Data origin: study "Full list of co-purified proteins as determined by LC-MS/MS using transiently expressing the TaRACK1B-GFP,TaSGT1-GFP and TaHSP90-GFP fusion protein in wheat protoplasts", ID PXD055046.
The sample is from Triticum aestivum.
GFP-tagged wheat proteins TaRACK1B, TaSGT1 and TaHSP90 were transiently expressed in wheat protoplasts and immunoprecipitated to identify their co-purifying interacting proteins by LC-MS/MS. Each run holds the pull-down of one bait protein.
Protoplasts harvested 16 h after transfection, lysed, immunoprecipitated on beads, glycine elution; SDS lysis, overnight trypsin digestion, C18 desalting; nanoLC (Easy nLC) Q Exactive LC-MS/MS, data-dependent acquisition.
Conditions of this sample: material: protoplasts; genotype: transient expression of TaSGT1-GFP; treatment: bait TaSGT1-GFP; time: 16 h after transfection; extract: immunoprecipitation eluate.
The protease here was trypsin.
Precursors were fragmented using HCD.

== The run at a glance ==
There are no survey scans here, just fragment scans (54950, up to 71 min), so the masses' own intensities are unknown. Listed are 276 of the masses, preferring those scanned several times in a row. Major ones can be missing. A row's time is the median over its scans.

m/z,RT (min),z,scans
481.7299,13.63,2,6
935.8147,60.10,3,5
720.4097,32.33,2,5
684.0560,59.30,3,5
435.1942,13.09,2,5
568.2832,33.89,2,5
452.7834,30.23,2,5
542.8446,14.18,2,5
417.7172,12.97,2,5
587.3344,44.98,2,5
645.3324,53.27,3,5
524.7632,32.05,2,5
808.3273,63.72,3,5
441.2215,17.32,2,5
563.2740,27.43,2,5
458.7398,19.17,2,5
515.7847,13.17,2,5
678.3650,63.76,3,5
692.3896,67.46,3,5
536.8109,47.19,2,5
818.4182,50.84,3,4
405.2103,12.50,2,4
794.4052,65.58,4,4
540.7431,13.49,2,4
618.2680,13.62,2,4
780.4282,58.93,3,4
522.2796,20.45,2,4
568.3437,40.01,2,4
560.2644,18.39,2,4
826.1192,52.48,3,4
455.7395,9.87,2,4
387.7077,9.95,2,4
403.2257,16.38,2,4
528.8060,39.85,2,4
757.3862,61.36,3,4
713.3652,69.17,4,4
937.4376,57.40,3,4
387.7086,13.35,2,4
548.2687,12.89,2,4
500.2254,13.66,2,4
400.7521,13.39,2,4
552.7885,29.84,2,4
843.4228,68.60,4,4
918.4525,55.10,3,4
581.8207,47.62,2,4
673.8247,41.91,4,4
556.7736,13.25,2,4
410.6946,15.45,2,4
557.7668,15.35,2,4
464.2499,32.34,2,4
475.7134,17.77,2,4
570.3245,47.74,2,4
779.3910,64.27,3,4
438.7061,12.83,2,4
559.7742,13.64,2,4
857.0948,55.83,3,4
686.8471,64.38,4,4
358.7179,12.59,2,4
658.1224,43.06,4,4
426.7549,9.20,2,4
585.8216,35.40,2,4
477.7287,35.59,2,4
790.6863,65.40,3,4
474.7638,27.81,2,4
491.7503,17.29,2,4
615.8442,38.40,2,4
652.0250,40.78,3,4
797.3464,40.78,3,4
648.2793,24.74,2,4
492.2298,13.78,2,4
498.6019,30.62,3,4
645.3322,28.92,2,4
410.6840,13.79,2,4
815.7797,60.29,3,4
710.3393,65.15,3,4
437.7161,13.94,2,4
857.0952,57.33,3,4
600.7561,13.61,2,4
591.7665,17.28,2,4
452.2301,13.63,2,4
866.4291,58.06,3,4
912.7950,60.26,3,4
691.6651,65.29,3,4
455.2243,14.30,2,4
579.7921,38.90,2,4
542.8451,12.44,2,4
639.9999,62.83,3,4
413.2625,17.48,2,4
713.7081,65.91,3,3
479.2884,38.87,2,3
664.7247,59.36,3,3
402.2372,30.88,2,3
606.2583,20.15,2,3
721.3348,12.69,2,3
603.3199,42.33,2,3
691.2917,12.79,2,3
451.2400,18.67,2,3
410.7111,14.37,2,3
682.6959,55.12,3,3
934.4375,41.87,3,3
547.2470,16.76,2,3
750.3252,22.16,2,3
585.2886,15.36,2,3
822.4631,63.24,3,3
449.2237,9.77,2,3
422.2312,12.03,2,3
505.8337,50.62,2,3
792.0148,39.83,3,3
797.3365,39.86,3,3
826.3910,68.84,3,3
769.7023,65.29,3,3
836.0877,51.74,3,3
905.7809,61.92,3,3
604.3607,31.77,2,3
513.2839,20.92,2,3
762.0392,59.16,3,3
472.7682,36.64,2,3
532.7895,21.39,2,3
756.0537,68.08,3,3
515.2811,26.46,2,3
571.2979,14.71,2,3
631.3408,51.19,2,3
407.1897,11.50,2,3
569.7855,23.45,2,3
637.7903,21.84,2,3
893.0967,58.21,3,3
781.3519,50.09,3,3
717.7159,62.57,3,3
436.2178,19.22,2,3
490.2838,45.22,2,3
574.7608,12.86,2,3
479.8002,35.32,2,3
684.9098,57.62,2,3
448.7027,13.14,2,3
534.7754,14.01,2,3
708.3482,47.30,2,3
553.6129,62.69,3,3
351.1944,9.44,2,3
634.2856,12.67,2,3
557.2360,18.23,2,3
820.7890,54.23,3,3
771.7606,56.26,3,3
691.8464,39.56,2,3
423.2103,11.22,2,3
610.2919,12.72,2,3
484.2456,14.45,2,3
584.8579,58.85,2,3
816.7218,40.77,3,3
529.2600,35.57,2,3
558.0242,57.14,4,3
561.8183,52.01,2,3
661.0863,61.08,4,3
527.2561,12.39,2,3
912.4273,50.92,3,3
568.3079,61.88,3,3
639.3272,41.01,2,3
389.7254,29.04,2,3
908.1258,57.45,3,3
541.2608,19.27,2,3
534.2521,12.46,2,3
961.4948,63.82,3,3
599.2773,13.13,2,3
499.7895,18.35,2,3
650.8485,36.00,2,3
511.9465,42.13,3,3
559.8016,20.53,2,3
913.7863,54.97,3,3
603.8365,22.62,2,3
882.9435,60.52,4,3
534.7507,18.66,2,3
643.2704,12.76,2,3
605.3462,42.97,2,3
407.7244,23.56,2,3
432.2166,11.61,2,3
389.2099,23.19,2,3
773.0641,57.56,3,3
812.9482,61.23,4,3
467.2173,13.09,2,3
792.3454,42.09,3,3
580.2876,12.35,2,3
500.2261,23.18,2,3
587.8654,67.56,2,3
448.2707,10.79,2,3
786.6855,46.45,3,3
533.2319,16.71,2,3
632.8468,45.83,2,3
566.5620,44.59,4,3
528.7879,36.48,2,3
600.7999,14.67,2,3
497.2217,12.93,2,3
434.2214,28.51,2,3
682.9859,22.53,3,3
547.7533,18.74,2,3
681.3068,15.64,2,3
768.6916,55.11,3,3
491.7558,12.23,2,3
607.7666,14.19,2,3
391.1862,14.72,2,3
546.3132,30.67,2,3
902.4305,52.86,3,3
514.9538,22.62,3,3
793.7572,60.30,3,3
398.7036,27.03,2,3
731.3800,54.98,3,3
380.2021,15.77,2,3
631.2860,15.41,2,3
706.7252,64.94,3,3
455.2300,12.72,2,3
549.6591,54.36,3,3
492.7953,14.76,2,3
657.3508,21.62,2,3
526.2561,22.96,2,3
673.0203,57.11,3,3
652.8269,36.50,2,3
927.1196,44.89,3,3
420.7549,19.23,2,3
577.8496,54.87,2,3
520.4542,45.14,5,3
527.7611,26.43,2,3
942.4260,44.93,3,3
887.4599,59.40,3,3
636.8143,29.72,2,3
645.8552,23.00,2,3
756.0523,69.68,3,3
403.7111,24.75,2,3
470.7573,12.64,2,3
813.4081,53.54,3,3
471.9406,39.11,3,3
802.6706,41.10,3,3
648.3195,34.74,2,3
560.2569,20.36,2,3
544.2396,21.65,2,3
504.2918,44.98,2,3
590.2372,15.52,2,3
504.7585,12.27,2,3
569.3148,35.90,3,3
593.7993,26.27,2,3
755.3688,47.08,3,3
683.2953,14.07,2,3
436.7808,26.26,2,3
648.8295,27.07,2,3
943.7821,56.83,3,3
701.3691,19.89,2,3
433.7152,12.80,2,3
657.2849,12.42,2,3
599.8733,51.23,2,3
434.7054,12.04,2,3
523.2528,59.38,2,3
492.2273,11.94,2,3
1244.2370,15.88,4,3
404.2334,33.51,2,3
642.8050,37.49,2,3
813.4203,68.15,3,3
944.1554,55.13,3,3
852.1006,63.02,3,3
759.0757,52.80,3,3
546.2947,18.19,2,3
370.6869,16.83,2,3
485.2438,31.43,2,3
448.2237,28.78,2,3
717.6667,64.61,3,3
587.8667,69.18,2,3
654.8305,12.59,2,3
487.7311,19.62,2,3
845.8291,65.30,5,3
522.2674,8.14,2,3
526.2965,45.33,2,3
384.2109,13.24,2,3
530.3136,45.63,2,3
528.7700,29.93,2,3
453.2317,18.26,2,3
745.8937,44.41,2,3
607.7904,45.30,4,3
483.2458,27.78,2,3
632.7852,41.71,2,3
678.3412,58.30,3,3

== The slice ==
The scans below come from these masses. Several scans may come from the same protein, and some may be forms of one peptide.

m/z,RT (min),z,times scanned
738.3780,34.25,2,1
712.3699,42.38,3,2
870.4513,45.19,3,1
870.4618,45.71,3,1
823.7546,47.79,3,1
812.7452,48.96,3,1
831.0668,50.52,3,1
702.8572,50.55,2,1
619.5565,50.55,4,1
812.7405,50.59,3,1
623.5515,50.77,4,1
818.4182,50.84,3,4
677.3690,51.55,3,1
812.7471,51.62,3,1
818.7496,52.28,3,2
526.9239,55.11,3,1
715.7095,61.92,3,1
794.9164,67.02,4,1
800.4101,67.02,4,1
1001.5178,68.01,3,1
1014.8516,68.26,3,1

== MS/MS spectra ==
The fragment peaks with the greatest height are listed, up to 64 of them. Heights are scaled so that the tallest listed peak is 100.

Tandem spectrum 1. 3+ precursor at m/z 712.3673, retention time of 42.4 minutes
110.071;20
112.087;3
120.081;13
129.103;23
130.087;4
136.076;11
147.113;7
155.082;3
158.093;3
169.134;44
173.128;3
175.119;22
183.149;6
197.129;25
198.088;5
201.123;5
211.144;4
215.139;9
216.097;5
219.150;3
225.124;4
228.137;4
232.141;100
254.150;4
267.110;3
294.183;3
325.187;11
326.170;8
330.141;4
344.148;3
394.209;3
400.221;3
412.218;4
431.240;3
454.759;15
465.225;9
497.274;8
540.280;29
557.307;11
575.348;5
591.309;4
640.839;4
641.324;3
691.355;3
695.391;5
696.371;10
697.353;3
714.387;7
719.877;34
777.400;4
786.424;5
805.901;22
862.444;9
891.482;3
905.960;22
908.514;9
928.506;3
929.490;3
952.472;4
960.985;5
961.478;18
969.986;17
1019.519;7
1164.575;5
Assignments:
ion	m/z
y1	175.119
y4	575.348
y7	908.514
y7²⁺	454.759
y10²⁺	591.309
y11²⁺	640.839
y13²⁺	719.877
y14²⁺	777.400
y15²⁺	805.901
y16²⁺	862.444
y17²⁺	905.960
y18²⁺	969.986
y19²⁺	1019.519
b2	197.129
b3	325.187
b4	412.218
b7	697.353
y1-NH3	158.093
y7-NH3	891.482
y10-NH3	1164.575
y18-H2O²⁺	960.985
y18-NH3²⁺	961.478
b4-H2O	394.209
a2	169.134
internal-SL-CO	173.128
internal-QS-H2O	198.088
internal-SL	201.123
internal-QS	216.097
internal-VQ	228.137
immonium R-NH3	112.087
immonium F	120.081
immonium Y	136.076
First choice: PVQSLGDGTVGTDYAVPFRR (confident)
Protein: Guanine nucleotide-binding protein subunit beta-like protein A (A0A3B5Y5J8)

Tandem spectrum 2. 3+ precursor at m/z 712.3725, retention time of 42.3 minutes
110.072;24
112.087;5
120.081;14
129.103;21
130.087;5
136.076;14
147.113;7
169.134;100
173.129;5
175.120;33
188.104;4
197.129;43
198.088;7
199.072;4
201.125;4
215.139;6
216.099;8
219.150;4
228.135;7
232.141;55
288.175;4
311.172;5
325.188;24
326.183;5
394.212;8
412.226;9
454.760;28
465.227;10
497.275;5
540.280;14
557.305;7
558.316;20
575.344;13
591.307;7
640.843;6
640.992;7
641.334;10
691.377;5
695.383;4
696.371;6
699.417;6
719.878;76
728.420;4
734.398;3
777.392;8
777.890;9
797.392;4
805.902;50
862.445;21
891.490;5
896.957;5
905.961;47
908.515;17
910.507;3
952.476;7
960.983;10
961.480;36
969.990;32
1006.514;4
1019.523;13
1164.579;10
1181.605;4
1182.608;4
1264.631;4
Same precursor as scan 1 and at about the same time. Shared peaks include scan 1's y11²⁺, y13²⁺, y14²⁺, y15²⁺, y16²⁺, y17²⁺, y18²⁺ and y19²⁺.
Assignments:
ion	m/z
y1	175.120
y4	575.344
y4²⁺	288.175
y7	908.515
y7²⁺	454.760
y10	1181.605
y10²⁺	591.307
y11²⁺	640.843
y13²⁺	719.878
y14²⁺	777.392
y15²⁺	805.902
y16²⁺	862.445
y17²⁺	905.961
y18²⁺	969.990
y19²⁺	1019.523
b2	197.129
b3	325.188
y4-NH3	558.316
y6-NH3	728.420
y7-NH3	891.490
y8-NH3	1006.514
y10-NH3	1164.579
y15-NH3²⁺	797.392
y17-H2O²⁺	896.957
y18-H2O²⁺	960.983
y18-NH3²⁺	961.480
b4-H2O	394.212
a2	169.134
internal-SL-CO	173.129
internal-QS-CO	188.104
internal-QS-H2O	198.088
internal-SL	201.125
internal-QS	216.099
internal-VQ	228.135
immonium R-NH3	112.087
immonium F	120.081
immonium Y	136.076
y14²⁺ isotope	777.890
y10 isotope	1182.608
First choice: PVQSLGDGTVGTDYAVPFRR (probable)
Protein: Guanine nucleotide-binding protein subunit beta-like protein A (A0A3B5Y5J8)

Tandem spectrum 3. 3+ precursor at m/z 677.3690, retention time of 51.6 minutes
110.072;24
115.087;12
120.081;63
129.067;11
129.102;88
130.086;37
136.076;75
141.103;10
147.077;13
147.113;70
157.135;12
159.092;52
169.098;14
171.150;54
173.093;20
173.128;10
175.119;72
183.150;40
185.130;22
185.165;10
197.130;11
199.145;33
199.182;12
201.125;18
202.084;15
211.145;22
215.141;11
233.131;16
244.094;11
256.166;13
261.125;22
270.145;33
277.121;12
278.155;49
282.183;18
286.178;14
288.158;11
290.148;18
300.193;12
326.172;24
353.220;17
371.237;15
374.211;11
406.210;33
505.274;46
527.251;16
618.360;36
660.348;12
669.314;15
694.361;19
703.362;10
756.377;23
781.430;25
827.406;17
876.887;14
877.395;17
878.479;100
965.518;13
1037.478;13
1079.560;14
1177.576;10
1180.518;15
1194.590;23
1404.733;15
Assignments:
ion	m/z
y1	175.119
y4	406.210
y5	505.274
y6	618.360
y7	781.430
y8	878.479
y9	965.518
y10	1079.560
y11	1194.590
y13	1404.733
b2	199.145
b3	300.193
b4	371.237
y11-NH3	1177.576
y13-NH3²⁺	694.361
b3-H2O	282.183
b4-H2O	353.220
a2	171.150
internal-AIA	256.166
internal-TAI	286.178
internal-PID	326.172
internal-PYI	374.211
internal-PIDNS	527.251
immonium Y	136.076
First choice: VVTAIAAPIDNSPYIVSGSR (confident)
Protein: Guanine nucleotide-binding protein subunit beta-like protein A (A0A3B5Y5J8)

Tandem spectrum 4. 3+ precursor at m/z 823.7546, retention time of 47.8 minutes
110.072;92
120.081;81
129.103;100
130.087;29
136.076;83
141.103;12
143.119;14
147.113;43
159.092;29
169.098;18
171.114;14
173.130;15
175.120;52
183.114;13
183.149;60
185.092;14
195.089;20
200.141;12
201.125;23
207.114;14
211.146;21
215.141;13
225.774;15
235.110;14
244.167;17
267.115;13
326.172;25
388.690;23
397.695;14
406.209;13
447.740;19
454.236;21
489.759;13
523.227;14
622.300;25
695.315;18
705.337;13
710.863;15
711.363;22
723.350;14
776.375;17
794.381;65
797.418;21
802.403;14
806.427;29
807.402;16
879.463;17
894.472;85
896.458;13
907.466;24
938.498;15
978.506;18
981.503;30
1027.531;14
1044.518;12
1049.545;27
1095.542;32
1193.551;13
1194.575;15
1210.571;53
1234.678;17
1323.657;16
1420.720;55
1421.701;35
Assignments:
ion	m/z
y1	175.120
y4	406.209
y8	894.472
y8²⁺	447.740
y9	981.503
y10	1095.542
y11	1210.571
y12	1323.657
y13	1420.720
y13²⁺	710.863
b2	195.089
b5	523.227
b6	622.300
b7	723.350
b8	794.381
b8²⁺	397.695
b9	907.466
b9²⁺	454.236
b10	978.506
b10²⁺	489.759
b11	1049.545
y11-NH3	1193.551
b7-H2O	705.337
b8-H2O	776.375
b8-H2O²⁺	388.690
internal-AP-CO	141.103
internal-AP	169.098
internal-VT-CO	173.130
internal-VT-H2O	183.114
internal-PI-CO	183.149
internal-VT	201.125
internal-PI	211.146
internal-PID	326.172
immonium H	110.072
immonium Y	136.076
y13²⁺ isotope	711.363
First choice: GHNDVVTAIAAPIDNSP(+15.99)YIVSGSR (possible)
Protein: Guanine nucleotide-binding protein subunit beta-like protein A (A0A3B5Y5J8), if the peptide is right

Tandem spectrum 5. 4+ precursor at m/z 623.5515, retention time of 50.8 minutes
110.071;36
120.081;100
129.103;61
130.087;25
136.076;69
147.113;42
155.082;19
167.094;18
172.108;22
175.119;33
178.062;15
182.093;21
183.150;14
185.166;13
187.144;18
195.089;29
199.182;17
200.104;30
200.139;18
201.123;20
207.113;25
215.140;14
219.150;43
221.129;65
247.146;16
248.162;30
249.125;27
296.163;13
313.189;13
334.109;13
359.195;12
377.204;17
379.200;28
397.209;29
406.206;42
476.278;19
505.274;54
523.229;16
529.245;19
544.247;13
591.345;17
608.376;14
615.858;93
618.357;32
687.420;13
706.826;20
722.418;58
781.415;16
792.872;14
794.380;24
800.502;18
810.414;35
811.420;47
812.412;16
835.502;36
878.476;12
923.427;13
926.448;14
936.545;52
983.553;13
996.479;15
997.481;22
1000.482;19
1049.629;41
Assignments:
ion	m/z
y1	175.119
y4	406.206
y5	505.274
y6	618.357
y7	781.415
y8	878.476
y15²⁺	792.872
b2	195.089
b5	523.229
b8	794.380
b14²⁺	706.826
y18-H2O²⁺	926.448
a2	167.094
immonium H	110.071
immonium Y	136.076
First choice: GHNDVVTAIAAPIDNSPYIVSGSR and a calcium ion in place of two protons (+37.947 Da), position not fixed by the fragments (possible)
Protein: Guanine nucleotide-binding protein subunit beta-like protein A (A0A3B5Y5J8), if the peptide is right

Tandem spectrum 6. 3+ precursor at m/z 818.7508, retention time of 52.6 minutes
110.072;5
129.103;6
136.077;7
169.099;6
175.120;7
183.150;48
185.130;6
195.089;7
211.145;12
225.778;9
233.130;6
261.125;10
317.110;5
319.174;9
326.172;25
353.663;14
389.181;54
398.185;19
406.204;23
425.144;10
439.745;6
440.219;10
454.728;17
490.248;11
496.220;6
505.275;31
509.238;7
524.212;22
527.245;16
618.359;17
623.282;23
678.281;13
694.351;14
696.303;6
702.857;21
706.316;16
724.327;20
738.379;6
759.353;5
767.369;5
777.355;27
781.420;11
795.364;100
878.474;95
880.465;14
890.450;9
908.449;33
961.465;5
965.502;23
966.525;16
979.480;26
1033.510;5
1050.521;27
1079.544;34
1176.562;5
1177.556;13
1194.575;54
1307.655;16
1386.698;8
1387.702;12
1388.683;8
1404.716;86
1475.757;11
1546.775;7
Against scan 3, the neutral mass is about 424.15 Da heavier. Recurring here: that scan's y5, y6, y7, y8, y9, y10, y11 and y13. Shifted by that mass: scan 3's b2 to 623.282 (b6 here), b3 to 724.327 (b7 here), b4 to 795.364 (b8 here).
Assignments:
ion	m/z
y1	175.120
y3	319.174
y4	406.204
y5	505.275
y6	618.359
y7	781.420
y8	878.474
y8²⁺	439.745
y9	965.502
y10	1079.544
y11	1194.575
y12	1307.655
y13	1404.716
y13²⁺	702.857
y14	1475.757
y14²⁺	738.379
y15	1546.775
b2	195.089
b4	425.144
b5	524.212
b6	623.282
b7	724.327
b8	795.364
b8²⁺	398.185
b9	908.449
b9²⁺	454.728
b10	979.480
b10²⁺	490.248
b11	1050.521
y4-NH3	389.181
y11-H2O	1176.562
y11-NH3	1177.556
y13-H2O	1386.698
y13-NH3	1387.702
y13-NH3²⁺	694.351
b7-H2O	706.316
b7-H2O²⁺	353.663
b8-H2O	777.355
b9-H2O	890.450
b10-H2O	961.465
b11-NH3	1033.510
a8	767.369
internal-AP	169.099
internal-PI-CO	183.150
internal-AI	185.130
internal-PI	211.145
internal-PY-CO	233.130
internal-PY	261.125
internal-DNS	317.110
internal-PID	326.172
internal-PIDNS	527.245
immonium H	110.072
immonium Y	136.077
First choice: GHN(+0.98)DVVTAIAAPIDNSPYIVSGSR (probable)
Protein: Guanine nucleotide-binding protein subunit beta-like protein A (A0A3B5Y5J8)

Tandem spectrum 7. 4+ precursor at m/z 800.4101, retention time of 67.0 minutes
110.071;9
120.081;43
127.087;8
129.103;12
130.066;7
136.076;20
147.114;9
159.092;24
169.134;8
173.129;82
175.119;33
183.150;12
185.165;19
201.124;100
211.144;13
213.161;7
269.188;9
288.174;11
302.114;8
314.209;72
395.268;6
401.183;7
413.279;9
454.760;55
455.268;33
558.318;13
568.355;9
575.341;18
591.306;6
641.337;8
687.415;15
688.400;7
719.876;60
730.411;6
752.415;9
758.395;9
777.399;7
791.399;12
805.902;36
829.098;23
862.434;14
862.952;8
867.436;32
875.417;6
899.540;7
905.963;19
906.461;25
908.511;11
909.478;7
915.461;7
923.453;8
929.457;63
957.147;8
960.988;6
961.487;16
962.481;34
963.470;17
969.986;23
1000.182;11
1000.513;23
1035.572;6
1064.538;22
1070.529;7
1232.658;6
Assignments: none made
First choice: unidentified

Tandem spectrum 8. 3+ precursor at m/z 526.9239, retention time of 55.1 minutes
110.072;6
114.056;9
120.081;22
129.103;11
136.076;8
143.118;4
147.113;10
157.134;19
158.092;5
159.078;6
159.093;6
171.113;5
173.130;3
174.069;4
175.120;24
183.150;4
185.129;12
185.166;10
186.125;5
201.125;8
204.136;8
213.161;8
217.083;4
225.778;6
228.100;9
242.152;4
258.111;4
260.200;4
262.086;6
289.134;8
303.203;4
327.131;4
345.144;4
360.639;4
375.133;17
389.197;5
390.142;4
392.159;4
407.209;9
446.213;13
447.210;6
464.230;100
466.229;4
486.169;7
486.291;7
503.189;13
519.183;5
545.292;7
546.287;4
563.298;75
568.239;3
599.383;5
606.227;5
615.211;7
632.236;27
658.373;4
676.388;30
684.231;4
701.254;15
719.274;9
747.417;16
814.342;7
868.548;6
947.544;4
Assignments:
ion	m/z
y1	175.120
y3	407.209
y4	464.230
y5	563.298
y6	676.388
y7	747.417
y9	947.544
b1	114.056
b2	228.100
b3	375.133
b4	503.189
b5	632.236
b6	719.274
y1-NH3	158.092
y2-NH3	289.134
y3-H2O	389.197
y4-H2O	446.213
y4-NH3	447.210
y5-H2O	545.292
y6-H2O	658.373
b4-NH3	486.169
b5-CH4SO	568.239
b5-NH3	615.211
b6-H2O	701.254
b7-H2O	814.342
internal-LA-CO	157.134
internal-GT	159.078
internal-SL-CO	173.130
internal-LA	185.129
internal-LV-CO	185.166
internal-SL	201.125
internal-LV	213.161
internal-ES	217.083
internal-QE	258.111
internal-NM(+15.99)	262.086
internal-QES-H2O	327.131
internal-QES	345.144
internal-NM(+15.99)Q	390.142
First choice: (+42.01)-ANM(+15.99)QESLALVGTMR (confident)
Protein: a variant or close relative of Guanine nucleotide-binding protein subunit beta-like protein A (A0A3B5Y5J8)

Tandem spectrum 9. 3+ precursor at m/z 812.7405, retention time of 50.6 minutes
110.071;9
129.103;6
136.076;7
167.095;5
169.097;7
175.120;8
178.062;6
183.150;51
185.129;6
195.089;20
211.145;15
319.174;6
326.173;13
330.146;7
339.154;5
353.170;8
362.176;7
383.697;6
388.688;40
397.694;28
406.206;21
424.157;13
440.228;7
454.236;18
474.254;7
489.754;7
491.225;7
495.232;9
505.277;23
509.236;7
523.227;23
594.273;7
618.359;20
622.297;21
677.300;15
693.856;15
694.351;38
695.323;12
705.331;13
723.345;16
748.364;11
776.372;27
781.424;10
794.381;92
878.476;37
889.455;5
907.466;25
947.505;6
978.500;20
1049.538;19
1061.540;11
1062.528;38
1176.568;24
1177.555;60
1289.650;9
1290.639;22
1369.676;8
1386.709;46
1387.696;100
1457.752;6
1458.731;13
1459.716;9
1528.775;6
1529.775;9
Against scan 6, the neutral mass is about 18.03 Da lighter. Shared peaks include scan 6's b2, y1, y3, y4, y5, y6, y7 and y8.
Assignments:
ion	m/z
y1	175.120
y3	319.174
y4	406.206
y5	505.277
y6	618.359
y7	781.424
y8	878.476
y10	1062.528
y11	1177.555
y12	1290.639
y13	1387.696
y13²⁺	694.351
y14	1458.731
y15	1529.775
b2	195.089
b4	424.157
b5	523.227
b6	622.297
b7	723.345
b7²⁺	362.176
b8	794.381
b8²⁺	397.694
b9	907.466
b9²⁺	454.236
b10	978.500
b10²⁺	489.754
b11	1049.538
y9-H2O	947.505
y9-H2O²⁺	474.254
y13-H2O	1369.676
b7-H2O	705.331
b7-H2O²⁺	353.170
b8-H2O	776.372
b8-H2O²⁺	388.688
b9-H2O	889.455
a2	167.095
a5	495.232
internal-AP	169.097
internal-PI-CO	183.150
internal-AI	185.129
internal-PI	211.145
internal-PID	326.173
immonium H	110.071
immonium Y	136.076
First choice: GHNDVVTAIAAPIDN(-17.03)SPYIVSGSR (likely)
Protein: Guanine nucleotide-binding protein subunit beta-like protein A (A0A3B5Y5J8), if the peptide is right

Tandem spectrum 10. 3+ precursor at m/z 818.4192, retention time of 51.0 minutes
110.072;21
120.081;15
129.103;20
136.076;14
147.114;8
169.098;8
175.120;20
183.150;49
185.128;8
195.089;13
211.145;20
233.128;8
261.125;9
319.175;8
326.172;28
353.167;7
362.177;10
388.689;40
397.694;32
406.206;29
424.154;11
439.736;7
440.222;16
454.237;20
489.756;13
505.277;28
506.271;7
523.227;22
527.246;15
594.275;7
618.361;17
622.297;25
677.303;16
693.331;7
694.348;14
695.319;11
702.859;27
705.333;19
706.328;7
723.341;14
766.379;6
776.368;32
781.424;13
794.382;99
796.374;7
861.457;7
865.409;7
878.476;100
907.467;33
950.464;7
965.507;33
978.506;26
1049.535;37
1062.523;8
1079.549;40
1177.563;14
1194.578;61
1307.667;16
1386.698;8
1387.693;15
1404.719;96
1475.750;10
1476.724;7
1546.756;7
Against scan 6, the neutral mass is about 0.99 Da lighter. Recurring here: that scan's y8²⁺, y9, y10, y11, y12, y13, y13²⁺ and y14. Moved by the same mass: that scan's b4 to 424.154, b5 to 523.227, b6 to 622.297, b7 to 723.341, b8 to 794.382.
Assignments:
ion	m/z
y1	175.120
y3	319.175
y4	406.206
y5	505.277
y6	618.361
y7	781.424
y8	878.476
y8²⁺	439.736
y9	965.507
y10	1079.549
y11	1194.578
y12	1307.667
y13	1404.719
y13²⁺	702.859
y14	1475.750
b2	195.089
b4	424.154
b5	523.227
b6	622.297
b7	723.341
b7²⁺	362.177
b8	794.382
b8²⁺	397.694
b9	907.467
b9²⁺	454.237
b10	978.506
b10²⁺	489.756
b11	1049.535
y8-NH3	861.457
y10-NH3	1062.523
y11-NH3	1177.563
y13-H2O	1386.698
y13-NH3	1387.693
y13-NH3²⁺	694.348
b7-H2O	705.333
b7-NH3	706.328
b7-H2O²⁺	353.167
b8-H2O	776.368
b8-H2O²⁺	388.689
internal-AP	169.098
internal-PI-CO	183.150
internal-AI	185.128
internal-PI	211.145
internal-PY-CO	233.128
internal-PY	261.125
internal-PID	326.172
internal-PIDNS	527.246
immonium H	110.072
immonium Y	136.076
First choice: GHNDVVTAIAAPIDNSPYIVSGSR (confident)
Protein: Guanine nucleotide-binding protein subunit beta-like protein A (A0A3B5Y5J8)

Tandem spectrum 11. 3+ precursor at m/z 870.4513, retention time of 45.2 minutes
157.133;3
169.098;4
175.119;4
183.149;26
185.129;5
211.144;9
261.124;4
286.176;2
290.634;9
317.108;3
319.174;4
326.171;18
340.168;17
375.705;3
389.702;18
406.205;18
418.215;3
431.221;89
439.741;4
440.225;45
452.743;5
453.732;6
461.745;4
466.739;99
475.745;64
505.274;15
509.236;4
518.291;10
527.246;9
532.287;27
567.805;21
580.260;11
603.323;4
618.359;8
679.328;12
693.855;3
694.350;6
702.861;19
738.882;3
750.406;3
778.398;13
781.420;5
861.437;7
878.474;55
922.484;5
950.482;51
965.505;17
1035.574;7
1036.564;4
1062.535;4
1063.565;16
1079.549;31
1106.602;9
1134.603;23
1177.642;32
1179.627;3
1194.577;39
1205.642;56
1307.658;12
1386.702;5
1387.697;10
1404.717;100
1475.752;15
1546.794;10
Compared with scan 10, the neutral mass is about 156.10 Da heavier. Shared peaks include that scan's y8²⁺, y9, y10, y11, y12, y13, y13²⁺ and y14. Moved by the same mass, divided by the ion's charge: that scan's b4 to 580.260 (b5 here), b5 to 679.328 (b6 here), b6 to 778.398 (b7 here), b7²⁺ to 440.225 (b8²⁺ here), b8 to 950.482 (b9 here).
Assignments:
ion	m/z
y1	175.119
y3	319.174
y4	406.205
y5	505.274
y6	618.359
y7	781.420
y8	878.474
y8²⁺	439.741
y9	965.505
y10	1079.549
y11	1194.577
y12	1307.658
y13	1404.717
y13²⁺	702.861
y14	1475.752
y15	1546.794
b5	580.260
b5²⁺	290.634
b6	679.328
b6²⁺	340.168
b7	778.398
b7²⁺	389.702
b8²⁺	440.225
b9	950.482
b9²⁺	475.745
b10	1063.565
b10²⁺	532.287
b11	1134.603
b11²⁺	567.805
b12	1205.642
b12²⁺	603.323
y13-H2O	1386.702
y13-NH3	1387.697
y13-H2O²⁺	693.855
y13-NH3²⁺	694.350
b8-H2O	861.437
b8-H2O²⁺	431.221
b9-H2O²⁺	466.739
a7	750.406
a9	922.484
a10	1035.574
a11	1106.602
a12	1177.642
internal-AI-CO	157.133
internal-AP	169.098
internal-PI-CO	183.149
internal-AI	185.129
internal-PI	211.144
internal-PY	261.124
internal-TAI	286.176
internal-DNS	317.108
internal-PID	326.171
internal-PIDNS	527.246
First choice: RGHNDVVTAIAAPIDNSPYIVSGSR (confident)
Protein: Guanine nucleotide-binding protein subunit beta-like protein A (A0A3B5Y5J8)

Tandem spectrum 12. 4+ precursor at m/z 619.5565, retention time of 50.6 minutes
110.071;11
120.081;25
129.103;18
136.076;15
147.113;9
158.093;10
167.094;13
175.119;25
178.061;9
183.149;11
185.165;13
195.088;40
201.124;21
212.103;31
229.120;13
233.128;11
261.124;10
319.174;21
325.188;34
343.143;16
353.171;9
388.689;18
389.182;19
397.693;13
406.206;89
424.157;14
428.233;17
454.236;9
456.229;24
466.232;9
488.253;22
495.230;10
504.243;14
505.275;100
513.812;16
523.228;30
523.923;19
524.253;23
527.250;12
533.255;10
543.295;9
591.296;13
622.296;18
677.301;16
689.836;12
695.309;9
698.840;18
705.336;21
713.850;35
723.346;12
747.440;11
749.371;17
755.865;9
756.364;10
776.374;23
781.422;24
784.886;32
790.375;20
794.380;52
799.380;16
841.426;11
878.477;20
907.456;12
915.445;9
Against scan 10, the neutral mass is about 21.96 Da heavier. The peaks in common include that scan's b9, b9²⁺, y1, y3, y4, y5, y7 and y8. Moved by the same mass, divided by the ion's charge: scan 10's y13²⁺ to 713.850.
Assignments:
ion	m/z
y1	175.119
y3	319.174
y4	406.206
y5	505.275
y7	781.422
y8	878.477
y13²⁺	713.850
y14²⁺	749.371
y15²⁺	784.886
y16²⁺	841.426
b2	195.088
b4	424.157
b5	523.228
b6	622.296
b7	723.346
b8	794.380
b8²⁺	397.693
b9	907.456
b9²⁺	454.236
b14²⁺	698.840
b15²⁺	755.865
b16²⁺	799.380
y1-NH3	158.093
y4-NH3	389.182
y5-NH3	488.253
b7-H2O	705.336
b7-H2O²⁺	353.171
b8-H2O	776.374
b8-H2O²⁺	388.689
b14-H2O²⁺	689.836
b16-H2O²⁺	790.375
a2	167.094
a5	495.230
internal-VT	201.124
internal-PY-CO	233.128
internal-PY	261.124
immonium H	110.071
immonium Y	136.076
b15²⁺ isotope	756.364
First choice: GHNDVVTAIAAPIDNSPYIVSGSR + a sodium ion in place of a proton (+21.982 Da) (site open) (probable)
Protein: Guanine nucleotide-binding protein subunit beta-like protein A (A0A3B5Y5J8)

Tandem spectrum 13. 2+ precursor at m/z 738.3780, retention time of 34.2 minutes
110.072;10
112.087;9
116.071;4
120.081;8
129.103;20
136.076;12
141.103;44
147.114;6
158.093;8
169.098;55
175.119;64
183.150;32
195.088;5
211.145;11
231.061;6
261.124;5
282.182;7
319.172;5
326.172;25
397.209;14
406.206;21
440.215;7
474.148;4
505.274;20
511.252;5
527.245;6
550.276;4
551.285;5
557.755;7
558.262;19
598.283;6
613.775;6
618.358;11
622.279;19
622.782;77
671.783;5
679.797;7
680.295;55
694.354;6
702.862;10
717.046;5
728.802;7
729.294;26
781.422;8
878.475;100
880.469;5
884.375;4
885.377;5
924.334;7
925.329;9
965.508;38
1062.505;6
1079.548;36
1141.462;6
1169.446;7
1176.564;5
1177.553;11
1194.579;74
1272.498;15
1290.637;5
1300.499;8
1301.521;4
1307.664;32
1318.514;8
Compared with scan 3, the neutral mass is about 554.34 Da lighter. The peaks in common include that scan's y4, y5, y6, y7, y8, y9, y10 and y11.
Assignments:
ion	m/z
y1	175.119
y3	319.172
y4	406.206
y5	505.274
y6	618.358
y7	781.422
y8	878.475
y9	965.508
y10	1079.548
y11	1194.579
y12	1307.664
y13²⁺	702.862
b2	169.098
b3	282.182
b4	397.209
b5	511.252
b6	598.283
y1-NH3	158.093
y11-H2O	1176.564
y11-NH3	1177.553
y12-NH3	1290.637
y13-NH3²⁺	694.354
a2	141.103
internal-PI-CO	183.150
internal-PI	211.145
internal-PY	261.124
internal-PID	326.172
internal-PIDN	440.215
internal-PIDNS	527.245
immonium R-NH3	112.087
immonium Y	136.076
First choice: APIDNSPYIVSGSR (confident)
Protein: Guanine nucleotide-binding protein subunit beta-like protein A (A0A3B5Y5J8)

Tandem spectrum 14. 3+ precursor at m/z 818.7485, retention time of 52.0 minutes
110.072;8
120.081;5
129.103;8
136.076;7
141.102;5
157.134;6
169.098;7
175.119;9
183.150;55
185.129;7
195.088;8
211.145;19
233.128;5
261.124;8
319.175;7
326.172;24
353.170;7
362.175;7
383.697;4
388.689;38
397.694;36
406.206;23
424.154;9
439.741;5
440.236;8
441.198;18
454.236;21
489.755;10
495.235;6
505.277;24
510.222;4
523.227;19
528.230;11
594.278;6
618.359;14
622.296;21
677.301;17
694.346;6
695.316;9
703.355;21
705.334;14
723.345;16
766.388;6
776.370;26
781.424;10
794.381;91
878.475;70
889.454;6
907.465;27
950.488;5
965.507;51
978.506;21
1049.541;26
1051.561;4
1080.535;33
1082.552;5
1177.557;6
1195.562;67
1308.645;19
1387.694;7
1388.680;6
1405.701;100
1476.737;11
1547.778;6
The same precursor as scan 6. A modification may sit on another residue here, which would move the fragments between the two sites. Recurring here: scan 6's y3, y4, y5, y6, y7, y8, y8²⁺ and y9.
Assignments:
ion	m/z
y1	175.119
y3	319.175
y4	406.206
y5	505.277
y6	618.359
y7	781.424
y8	878.475
y8²⁺	439.741
y9	965.507
y10	1080.535
y11	1195.562
y12	1308.645
y13	1405.701
y13²⁺	703.355
y14	1476.737
y15	1547.778
b2	195.088
b4	424.154
b5	523.227
b6	622.296
b7	723.345
b7²⁺	362.175
b8	794.381
b8²⁺	397.694
b9	907.465
b9²⁺	454.236
b10	978.506
b10²⁺	489.755
b11	1049.541
y11-H2O	1177.557
y13-H2O	1387.694
y13-NH3	1388.680
y13-H2O²⁺	694.346
b7-H2O	705.334
b7-H2O²⁺	353.170
b8-H2O	776.370
b8-H2O²⁺	388.689
b9-H2O	889.454
a5	495.235
a8	766.388
internal-AP-CO	141.102
internal-AI-CO	157.134
internal-AP	169.098
internal-PI-CO	183.150
internal-AI	185.129
internal-PI	211.145
internal-PY-CO	233.128
internal-PY	261.124
internal-PID	326.172
internal-PIDN(+0.98)	441.198
internal-PIDN(+0.98)S	528.230
immonium H	110.072
immonium Y	136.076
First choice: GHNDVVTAIAAPIDN(+0.98)SPYIVSGSR (confident)
Protein: Guanine nucleotide-binding protein subunit beta-like protein A (A0A3B5Y5J8)

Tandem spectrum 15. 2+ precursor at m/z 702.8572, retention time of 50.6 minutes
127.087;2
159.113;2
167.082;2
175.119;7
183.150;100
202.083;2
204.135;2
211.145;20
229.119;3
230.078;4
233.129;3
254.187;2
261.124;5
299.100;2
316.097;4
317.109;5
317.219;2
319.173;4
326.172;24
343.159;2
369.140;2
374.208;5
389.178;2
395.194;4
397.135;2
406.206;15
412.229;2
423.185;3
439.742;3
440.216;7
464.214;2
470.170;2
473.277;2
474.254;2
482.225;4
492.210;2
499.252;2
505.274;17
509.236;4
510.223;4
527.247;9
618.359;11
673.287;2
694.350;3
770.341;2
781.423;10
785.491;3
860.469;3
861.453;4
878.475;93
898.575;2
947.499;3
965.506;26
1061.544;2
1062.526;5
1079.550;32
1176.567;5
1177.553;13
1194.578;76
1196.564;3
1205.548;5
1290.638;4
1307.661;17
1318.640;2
Compared with scan 13, the neutral mass is about 71.04 Da lighter. Shared peaks include scan 13's y5, y6, y7, y8, y9, y10, y11 and y12. Moved by the same mass: scan 13's b3 to 211.145 (b2 here), b4 to 326.172 (b3 here), b5 to 440.216 (b4 here), b6 to 527.247 (b5 here).
Assignments:
ion	m/z
y1	175.119
y3	319.173
y4	406.206
y5	505.274
y6	618.359
y7	781.423
y8	878.475
y8²⁺	439.742
y9	965.506
y10	1079.550
y11	1194.578
y12	1307.661
b2	211.145
b3	326.172
b4	440.216
b5	527.247
y4-NH3	389.178
y8-H2O	860.469
y8-NH3	861.453
y9-H2O	947.499
y9-H2O²⁺	474.254
y10-H2O	1061.544
y10-NH3	1062.526
y11-H2O	1176.567
y11-NH3	1177.553
y12-NH3	1290.638
b4-NH3	423.185
b5-H2O	509.236
b5-NH3	510.223
b7-NH3	770.341
a2	183.150
a5	499.252
prec-NH3²⁺	694.350
internal-NS	202.083
internal-ID	229.119
internal-DN	230.078
internal-PY-CO	233.129
internal-PY	261.124
internal-DNS-H2O	299.100
internal-DNS	317.109
internal-IDN	343.159
internal-PYI	374.208
internal-PYIV	473.277
First choice: PIDNSPYIVSGSR (confident)
Protein: Guanine nucleotide-binding protein subunit beta-like protein A (A0A3B5Y5J8)

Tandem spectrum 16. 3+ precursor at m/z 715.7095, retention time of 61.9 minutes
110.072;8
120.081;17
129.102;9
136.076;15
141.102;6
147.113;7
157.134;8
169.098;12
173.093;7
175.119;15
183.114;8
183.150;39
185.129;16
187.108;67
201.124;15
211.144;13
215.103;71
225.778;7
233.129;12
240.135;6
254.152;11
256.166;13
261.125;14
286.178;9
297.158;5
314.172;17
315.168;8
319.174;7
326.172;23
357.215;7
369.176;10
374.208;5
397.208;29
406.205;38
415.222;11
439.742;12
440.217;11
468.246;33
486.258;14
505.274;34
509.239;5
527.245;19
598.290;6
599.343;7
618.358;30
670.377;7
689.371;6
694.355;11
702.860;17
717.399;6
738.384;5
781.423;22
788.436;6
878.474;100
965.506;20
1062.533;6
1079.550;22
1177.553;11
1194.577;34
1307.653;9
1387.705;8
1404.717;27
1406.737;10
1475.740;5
Against scan 3, the neutral mass is about 115.02 Da heavier. Shared peaks include that scan's y5, y6, y7, y8, y9, y10, y11 and y13. Moved by the same mass: scan 3's b2 to 314.172 (b3 here), b3 to 415.222 (b4 here), b4 to 486.258 (b5 here).
Assignments:
ion	m/z
y1	175.119
y3	319.174
y4	406.205
y5	505.274
y6	618.358
y7	781.423
y8	878.474
y8²⁺	439.742
y9	965.506
y10	1079.550
y11	1194.577
y12	1307.653
y13	1404.717
y13²⁺	702.860
y14	1475.740
y14²⁺	738.384
b2	215.103
b3	314.172
b4	415.222
b5	486.258
b6	599.343
b7	670.377
y10-NH3	1062.533
y11-NH3	1177.553
b4-H2O	397.208
b5-H2O	468.246
a2	187.108
a3	286.178
internal-AP-CO	141.102
internal-AI-CO	157.134
internal-AP	169.098
internal-TA	173.093
internal-VT-H2O	183.114
internal-PI-CO	183.150
internal-AI	185.129
internal-VT	201.124
internal-PI	211.144
internal-PY-CO	233.129
internal-AAP	240.135
internal-AIA	256.166
internal-PY	261.125
internal-PID	326.172
internal-TAIA	357.215
internal-PYI	374.208
internal-PIDN	440.217
internal-PIDNS	527.245
immonium Y	136.076
First choice: DVVTAIAAPIDNSPYIVSGSR (confident)
Protein: Guanine nucleotide-binding protein subunit beta-like protein A (A0A3B5Y5J8)

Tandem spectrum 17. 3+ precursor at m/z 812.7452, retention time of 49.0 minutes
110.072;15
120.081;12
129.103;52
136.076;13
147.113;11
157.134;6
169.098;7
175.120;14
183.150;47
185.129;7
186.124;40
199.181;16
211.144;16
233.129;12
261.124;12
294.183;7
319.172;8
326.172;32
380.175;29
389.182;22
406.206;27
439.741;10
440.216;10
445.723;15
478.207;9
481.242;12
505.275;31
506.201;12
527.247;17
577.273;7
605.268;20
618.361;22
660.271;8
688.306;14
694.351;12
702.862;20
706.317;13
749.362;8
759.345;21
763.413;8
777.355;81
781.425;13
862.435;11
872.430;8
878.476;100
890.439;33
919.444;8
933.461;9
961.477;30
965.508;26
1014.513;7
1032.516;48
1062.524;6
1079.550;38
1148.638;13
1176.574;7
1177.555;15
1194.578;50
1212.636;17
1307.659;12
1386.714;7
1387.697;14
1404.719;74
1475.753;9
Against scan 10, this peptide measures about 17.02 Da lighter. The peaks in common include scan 10's y8²⁺, y9, y10, y11, y12, y13, y13²⁺ and y14. Shifted by that mass, divided by the ion's charge: that scan's b5 to 506.201, b6 to 605.268, b7 to 706.317, b8 to 777.355, b8²⁺ to 389.182.
Assignments:
ion	m/z
y1	175.120
y3	319.172
y4	406.206
y5	505.275
y6	618.361
y7	781.425
y8	878.476
y8²⁺	439.741
y9	965.508
y10	1079.550
y11	1194.578
y12	1307.659
y13	1404.719
y13²⁺	702.862
y14	1475.753
b5	506.201
b6	605.268
b7	706.317
b8	777.355
b8²⁺	389.182
b9	890.439
b9²⁺	445.723
b10	961.477
b10²⁺	481.242
b11	1032.516
y7-H2O	763.413
y10-NH3	1062.524
y11-H2O	1176.574
y11-NH3	1177.555
y13-H2O	1386.714
y13-NH3	1387.697
y13-NH3²⁺	694.351
b7-H2O	688.306
b8-H2O	759.345
b8-H2O²⁺	380.175
b9-H2O	872.430
b11-H2O	1014.513
a5	478.207
a6	577.273
a8	749.362
internal-AI-CO	157.134
internal-AP	169.098
internal-PI-CO	183.150
internal-AI	185.129
internal-PI	211.144
internal-PY-CO	233.129
internal-PY	261.124
internal-PID	326.172
internal-PIDN	440.216
internal-PIDNS	527.247
immonium H	110.072
immonium Y	136.076
First choice: GHN(-17.03)DVVTAIAAPIDNSPYIVSGSR (likely)
Protein: Guanine nucleotide-binding protein subunit beta-like protein A (A0A3B5Y5J8), if the peptide is right

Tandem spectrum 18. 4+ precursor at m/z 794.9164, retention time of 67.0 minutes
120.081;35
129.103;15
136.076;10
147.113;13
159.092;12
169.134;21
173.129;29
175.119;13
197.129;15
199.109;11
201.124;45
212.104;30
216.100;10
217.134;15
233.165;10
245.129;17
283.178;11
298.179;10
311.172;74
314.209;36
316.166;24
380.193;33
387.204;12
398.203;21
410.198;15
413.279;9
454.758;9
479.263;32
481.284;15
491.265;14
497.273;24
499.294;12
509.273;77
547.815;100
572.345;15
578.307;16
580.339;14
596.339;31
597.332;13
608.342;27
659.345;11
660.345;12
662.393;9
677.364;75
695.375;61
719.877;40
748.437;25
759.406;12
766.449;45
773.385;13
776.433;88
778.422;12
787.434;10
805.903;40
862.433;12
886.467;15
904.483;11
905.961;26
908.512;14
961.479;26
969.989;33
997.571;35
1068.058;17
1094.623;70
Against scan 2, this peptide measures about 1041.54 Da heavier. Recurring here: that scan's y1, y7, y7²⁺, y13²⁺, y15²⁺, y17²⁺ and y18²⁺.
Assignments:
ion	m/z
y1	175.119
y7	908.512
y7²⁺	454.758
y13²⁺	719.877
y15²⁺	805.903
y17²⁺	905.961
y18²⁺	969.989
y20²⁺	1068.058
b2	201.124
b3	314.209
b4	413.279
y18-NH3²⁺	961.479
a2	173.129
internal-NPV	311.172
immonium F	120.081
immonium Y	136.076
immonium W	159.092
First choice: SLLVWDLTNPVQSLGDGTVGTDYAVPFRR (probable)
Protein: Guanine nucleotide-binding protein subunit beta-like protein A (A0A3B5Y5J8)

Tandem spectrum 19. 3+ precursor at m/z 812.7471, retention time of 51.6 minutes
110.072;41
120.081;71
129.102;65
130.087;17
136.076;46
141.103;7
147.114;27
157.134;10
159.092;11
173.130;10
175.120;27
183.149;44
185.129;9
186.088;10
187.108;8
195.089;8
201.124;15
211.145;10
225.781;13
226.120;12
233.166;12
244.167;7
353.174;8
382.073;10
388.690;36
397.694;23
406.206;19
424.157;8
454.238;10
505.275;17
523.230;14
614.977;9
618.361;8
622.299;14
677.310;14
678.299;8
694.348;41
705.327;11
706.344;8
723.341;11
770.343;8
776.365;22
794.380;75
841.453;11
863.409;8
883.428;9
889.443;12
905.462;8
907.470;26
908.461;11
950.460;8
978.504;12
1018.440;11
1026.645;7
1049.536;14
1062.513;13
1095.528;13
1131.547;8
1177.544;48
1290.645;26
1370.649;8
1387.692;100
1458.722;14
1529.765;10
Relative to scan 10, the neutral mass is about 17.02 Da lighter. Shared peaks include scan 10's b9, b9²⁺, b10, b11, y1, y4, y5 and y6. Moved by the same mass, divided by the ion's charge: scan 10's y10 to 1062.513, y11 to 1177.544, y12 to 1290.645, y13 to 1387.692, y13²⁺ to 694.348.
Assignments:
ion	m/z
y1	175.120
y4	406.206
y5	505.275
y6	618.361
y10	1062.513
y11	1177.544
y12	1290.645
y13	1387.692
y13²⁺	694.348
y14	1458.722
y15	1529.765
b2	195.089
b4	424.157
b5	523.230
b6	622.299
b7	723.341
b8	794.380
b8²⁺	397.694
b9	907.470
b9²⁺	454.238
b10	978.504
b11	1049.536
b23²⁺	1131.547
y13-NH3	1370.649
b7-H2O	705.327
b7-H2O²⁺	353.174
b8-H2O	776.365
b8-H2O²⁺	388.690
b9-H2O	889.443
internal-AI-CO	157.134
internal-VT-CO	173.130
internal-PI-CO	183.149
internal-AI	185.129
internal-VS	187.108
internal-VT	201.124
internal-PI	211.145
immonium H	110.072
immonium Y	136.076
First choice: GHNDVVTAIAAPIDN(-17.03)SPYIVSGSR (likely)
Protein: Guanine nucleotide-binding protein subunit beta-like protein A (A0A3B5Y5J8), if the peptide is right

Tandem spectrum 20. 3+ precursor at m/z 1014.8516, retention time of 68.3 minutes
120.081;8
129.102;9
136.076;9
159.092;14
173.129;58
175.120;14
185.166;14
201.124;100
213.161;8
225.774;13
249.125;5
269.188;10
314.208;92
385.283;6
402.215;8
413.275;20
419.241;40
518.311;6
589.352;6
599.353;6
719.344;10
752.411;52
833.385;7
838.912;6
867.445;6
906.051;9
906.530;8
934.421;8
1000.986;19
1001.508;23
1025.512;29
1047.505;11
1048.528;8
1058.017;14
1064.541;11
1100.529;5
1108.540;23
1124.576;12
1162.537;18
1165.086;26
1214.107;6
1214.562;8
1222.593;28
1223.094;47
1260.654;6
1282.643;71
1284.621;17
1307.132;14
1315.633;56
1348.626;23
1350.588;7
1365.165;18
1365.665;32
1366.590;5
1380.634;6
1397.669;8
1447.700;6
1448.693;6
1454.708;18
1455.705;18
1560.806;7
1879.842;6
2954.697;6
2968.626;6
Assignments: none made
First choice: no reliable match

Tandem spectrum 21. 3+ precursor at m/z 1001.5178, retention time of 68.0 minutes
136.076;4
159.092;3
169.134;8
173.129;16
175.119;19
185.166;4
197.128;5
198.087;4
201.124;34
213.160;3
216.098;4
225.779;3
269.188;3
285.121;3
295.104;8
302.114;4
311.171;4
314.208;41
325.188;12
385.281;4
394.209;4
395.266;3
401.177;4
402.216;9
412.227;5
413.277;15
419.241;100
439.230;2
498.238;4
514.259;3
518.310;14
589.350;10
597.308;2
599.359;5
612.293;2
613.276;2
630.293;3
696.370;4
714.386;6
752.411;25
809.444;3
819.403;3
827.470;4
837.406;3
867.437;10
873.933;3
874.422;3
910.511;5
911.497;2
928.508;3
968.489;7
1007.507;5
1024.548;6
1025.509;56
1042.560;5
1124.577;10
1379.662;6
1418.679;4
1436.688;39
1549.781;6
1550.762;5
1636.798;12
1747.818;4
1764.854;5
Assignments:
ion	m/z
y1	175.119
y3	419.241
y4	518.310
y5	589.350
y6	752.411
y7	867.437
y8	968.489
y9	1025.509
y10	1124.577
y13	1379.662
y14	1436.688
y15	1549.781
y16	1636.798
y17	1764.854
b2	201.124
b3	314.208
b4	413.277
b5	599.359
b6	714.386
b7	827.470
b8	928.508
b9	1042.560
y3-NH3	402.216
y9-H2O	1007.507
y14-H2O	1418.679
y17-NH3	1747.818
y17-H2O²⁺	873.933
y17-NH3²⁺	874.422
b4-H2O	395.266
b6-H2O	696.370
b8-H2O	910.511
b9-H2O	1024.548
a2	173.129
a4	385.281
internal-PV-CO	169.134
internal-LV-CO	185.166
internal-PV	197.128
internal-TN-H2O	198.087
internal-LV	213.160
internal-TN	216.098
internal-WD	302.114
internal-NPV	311.171
internal-PVQ	325.188
internal-NPVQ	439.230
immonium Y	136.076
immonium W	159.092
First choice: SLLVWDLTNPVQSLGD(-18.01)GTVGTDYAVPFR (possible); SLLVWDLTNPVQSLGDGT(-18.01)VGTDYAVPFR (possible)
The site of the modification is ambiguous.
Protein: Guanine nucleotide-binding protein subunit beta-like protein A (A0A3B5Y5J8)

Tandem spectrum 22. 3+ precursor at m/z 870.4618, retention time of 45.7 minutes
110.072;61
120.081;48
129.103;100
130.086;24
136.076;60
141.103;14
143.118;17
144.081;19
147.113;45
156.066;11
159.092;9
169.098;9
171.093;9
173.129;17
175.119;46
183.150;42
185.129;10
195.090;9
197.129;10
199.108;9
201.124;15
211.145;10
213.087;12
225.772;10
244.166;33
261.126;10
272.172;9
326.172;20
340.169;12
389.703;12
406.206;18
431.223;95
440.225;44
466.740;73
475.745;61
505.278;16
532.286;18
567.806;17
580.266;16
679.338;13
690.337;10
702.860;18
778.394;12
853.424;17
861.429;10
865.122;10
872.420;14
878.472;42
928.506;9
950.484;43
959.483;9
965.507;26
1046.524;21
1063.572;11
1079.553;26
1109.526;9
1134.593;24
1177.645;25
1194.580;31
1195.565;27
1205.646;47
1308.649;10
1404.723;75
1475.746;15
The same precursor as scan 11. The peaks in common include that scan's y5, y8, y9, y10, y11, y13, y13²⁺ and y14.
Assignments:
ion	m/z
y1	175.119
y4	406.206
y5	505.278
y8	878.472
y9	965.507
y10	1079.553
y11	1194.580
y13	1404.723
y13²⁺	702.860
y14	1475.746
b5	580.266
b6	679.338
b6²⁺	340.169
b7	778.394
b7²⁺	389.703
b8²⁺	440.225
b9	950.484
b9²⁺	475.745
b10	1063.572
b10²⁺	532.286
b11	1134.593
b11²⁺	567.806
b12	1205.646
y4-NH3²⁺	195.090
b8-H2O	861.429
b8-H2O²⁺	431.223
b9-H2O²⁺	466.740
b10-NH3	1046.524
a12	1177.645
internal-AP-CO	141.103
internal-AP	169.098
internal-VT-CO	173.129
internal-PI-CO	183.150
internal-AI	185.129
internal-VT	201.124
internal-PI	211.145
internal-PY	261.126
internal-PID	326.172
immonium H	110.072
immonium Y	136.076
First choice: RGHNDVVTAIAAPIDNSPYIVSGSR (probable)
Protein: Guanine nucleotide-binding protein subunit beta-like protein A (A0A3B5Y5J8)

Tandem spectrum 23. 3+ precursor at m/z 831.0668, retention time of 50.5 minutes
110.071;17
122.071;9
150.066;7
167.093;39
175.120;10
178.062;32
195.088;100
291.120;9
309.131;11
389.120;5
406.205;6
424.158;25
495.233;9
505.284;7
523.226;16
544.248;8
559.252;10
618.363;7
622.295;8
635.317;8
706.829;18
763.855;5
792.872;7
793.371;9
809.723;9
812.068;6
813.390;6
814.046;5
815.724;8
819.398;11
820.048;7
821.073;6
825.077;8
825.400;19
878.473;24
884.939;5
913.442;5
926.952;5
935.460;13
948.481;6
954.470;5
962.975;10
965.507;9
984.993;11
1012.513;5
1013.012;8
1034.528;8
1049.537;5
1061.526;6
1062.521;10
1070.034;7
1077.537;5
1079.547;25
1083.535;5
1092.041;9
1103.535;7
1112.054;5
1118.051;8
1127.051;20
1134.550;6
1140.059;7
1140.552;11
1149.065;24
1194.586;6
Compared with scan 10, the neutral mass is about 37.94 Da heavier. Recurring here: that scan's b6, b11, y1, y4, y6, y8, y9 and y10.
Assignments:
ion	m/z
y1	175.120
y4	406.205
y6	618.363
y8	878.473
y9	965.507
y10	1079.547
y15²⁺	792.872
y17²⁺	884.939
y18²⁺	935.460
y19²⁺	984.993
y20²⁺	1034.528
y21²⁺	1092.041
y22²⁺	1149.065
y23³⁺	812.068
b2	195.088
b3	309.131
b4	424.158
b5	523.226
b6	622.295
b11	1049.537
b14²⁺	706.829
b15²⁺	763.855
y9-NH3	948.481
y10-NH3	1062.521
y18-NH3²⁺	926.952
y21-NH3²⁺	1083.535
y22-H2O²⁺	1140.059
y22-NH3²⁺	1140.552
b3-H2O	291.120
a2	167.093
a5	495.233
prec-H2O³⁺	825.077
prec-NH3³⁺	825.400
immonium H	110.071
y15²⁺ isotope	793.371
First choice: GHNDVVTAIAAPIDNSPYIVSGSR with a calcium ion in place of two protons (+37.947 Da) (unlocalised) (probable)
Protein: Guanine nucleotide-binding protein subunit beta-like protein A (A0A3B5Y5J8)

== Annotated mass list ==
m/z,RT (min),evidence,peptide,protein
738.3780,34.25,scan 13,APIDNSPYIVSGSR,Guanine nucleotide-binding protein subunit beta-like protein A (A0A3B5Y5J8)
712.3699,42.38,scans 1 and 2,PVQSLGDGTVGTDYAVPFRR,Guanine nucleotide-binding protein subunit beta-like protein A (A0A3B5Y5J8)
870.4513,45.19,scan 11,RGHNDVVTAIAAPIDNSPYIVSGSR,Guanine nucleotide-binding protein subunit beta-like protein A (A0A3B5Y5J8)
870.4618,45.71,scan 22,RGHNDVVTAIAAPIDNSPYIVSGSR,Guanine nucleotide-binding protein subunit beta-like protein A (A0A3B5Y5J8)
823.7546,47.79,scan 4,GHNDVVTAIAAPIDNSP(+15.99)YIVSGSR (only a guess),"Guanine nucleotide-binding protein subunit beta-like protein A (A0A3B5Y5J8), if the peptide is right"
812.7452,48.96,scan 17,GHN(-17.03)DVVTAIAAPIDNSPYIVSGSR (uncertain),"Guanine nucleotide-binding protein subunit beta-like protein A (A0A3B5Y5J8), if the peptide is right"
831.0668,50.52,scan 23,GHNDVVTAIAAPIDNSPYIVSGSR with a calcium ion in place of two protons (+37.947 Da); the site is not settled,Guanine nucleotide-binding protein subunit beta-like protein A (A0A3B5Y5J8)
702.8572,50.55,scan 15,PIDNSPYIVSGSR,Guanine nucleotide-binding protein subunit beta-like protein A (A0A3B5Y5J8)
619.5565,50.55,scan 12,"GHNDVVTAIAAPIDNSPYIVSGSR and a sodium ion in place of a proton (+21.982 Da), position not fixed by the fragments",Guanine nucleotide-binding protein subunit beta-like protein A (A0A3B5Y5J8)
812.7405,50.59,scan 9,GHNDVVTAIAAPIDN(-17.03)SPYIVSGSR (uncertain),"Guanine nucleotide-binding protein subunit beta-like protein A (A0A3B5Y5J8), if the peptide is right"
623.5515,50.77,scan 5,GHNDVVTAIAAPIDNSPYIVSGSR with a calcium ion in place of two protons (+37.947 Da); the site is not settled (only a guess),"Guanine nucleotide-binding protein subunit beta-like protein A (A0A3B5Y5J8), if the peptide is right"
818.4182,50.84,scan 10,GHNDVVTAIAAPIDNSPYIVSGSR,Guanine nucleotide-binding protein subunit beta-like protein A (A0A3B5Y5J8)
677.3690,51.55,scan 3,VVTAIAAPIDNSPYIVSGSR,Guanine nucleotide-binding protein subunit beta-like protein A (A0A3B5Y5J8)
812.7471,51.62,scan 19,GHNDVVTAIAAPIDN(-17.03)SPYIVSGSR (uncertain),"Guanine nucleotide-binding protein subunit beta-like protein A (A0A3B5Y5J8), if the peptide is right"
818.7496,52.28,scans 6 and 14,GHNDVVTAIAAPIDN(+0.98)SPYIVSGSR,Guanine nucleotide-binding protein subunit beta-like protein A (A0A3B5Y5J8)
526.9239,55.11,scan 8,(+42.01)-ANM(+15.99)QESLALVGTMR,a variant or close relative of Guanine nucleotide-binding protein subunit beta-like protein A (A0A3B5Y5J8)
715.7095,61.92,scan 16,DVVTAIAAPIDNSPYIVSGSR,Guanine nucleotide-binding protein subunit beta-like protein A (A0A3B5Y5J8)
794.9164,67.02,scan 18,SLLVWDLTNPVQSLGDGTVGTDYAVPFRR,Guanine nucleotide-binding protein subunit beta-like protein A (A0A3B5Y5J8)
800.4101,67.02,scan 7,unassigned,-
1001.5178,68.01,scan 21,SLLVWDLTNPVQSLGD(-18.01)GTVGTDYAVPFR (site uncertain),Guanine nucleotide-binding protein subunit beta-like protein A (A0A3B5Y5J8)
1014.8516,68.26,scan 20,unassigned,-

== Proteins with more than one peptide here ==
- Scans 1, 2, 3, 6, 8, 10, 11, 12, 13, 14, 15, 16, 18, 21, 22 and 23: 10 peptides of Guanine nucleotide-binding protein subunit beta-like protein A (A0A3B5Y5J8) or of its close relatives. Scans 4, 5, 9, 17 and 19 may belong here too.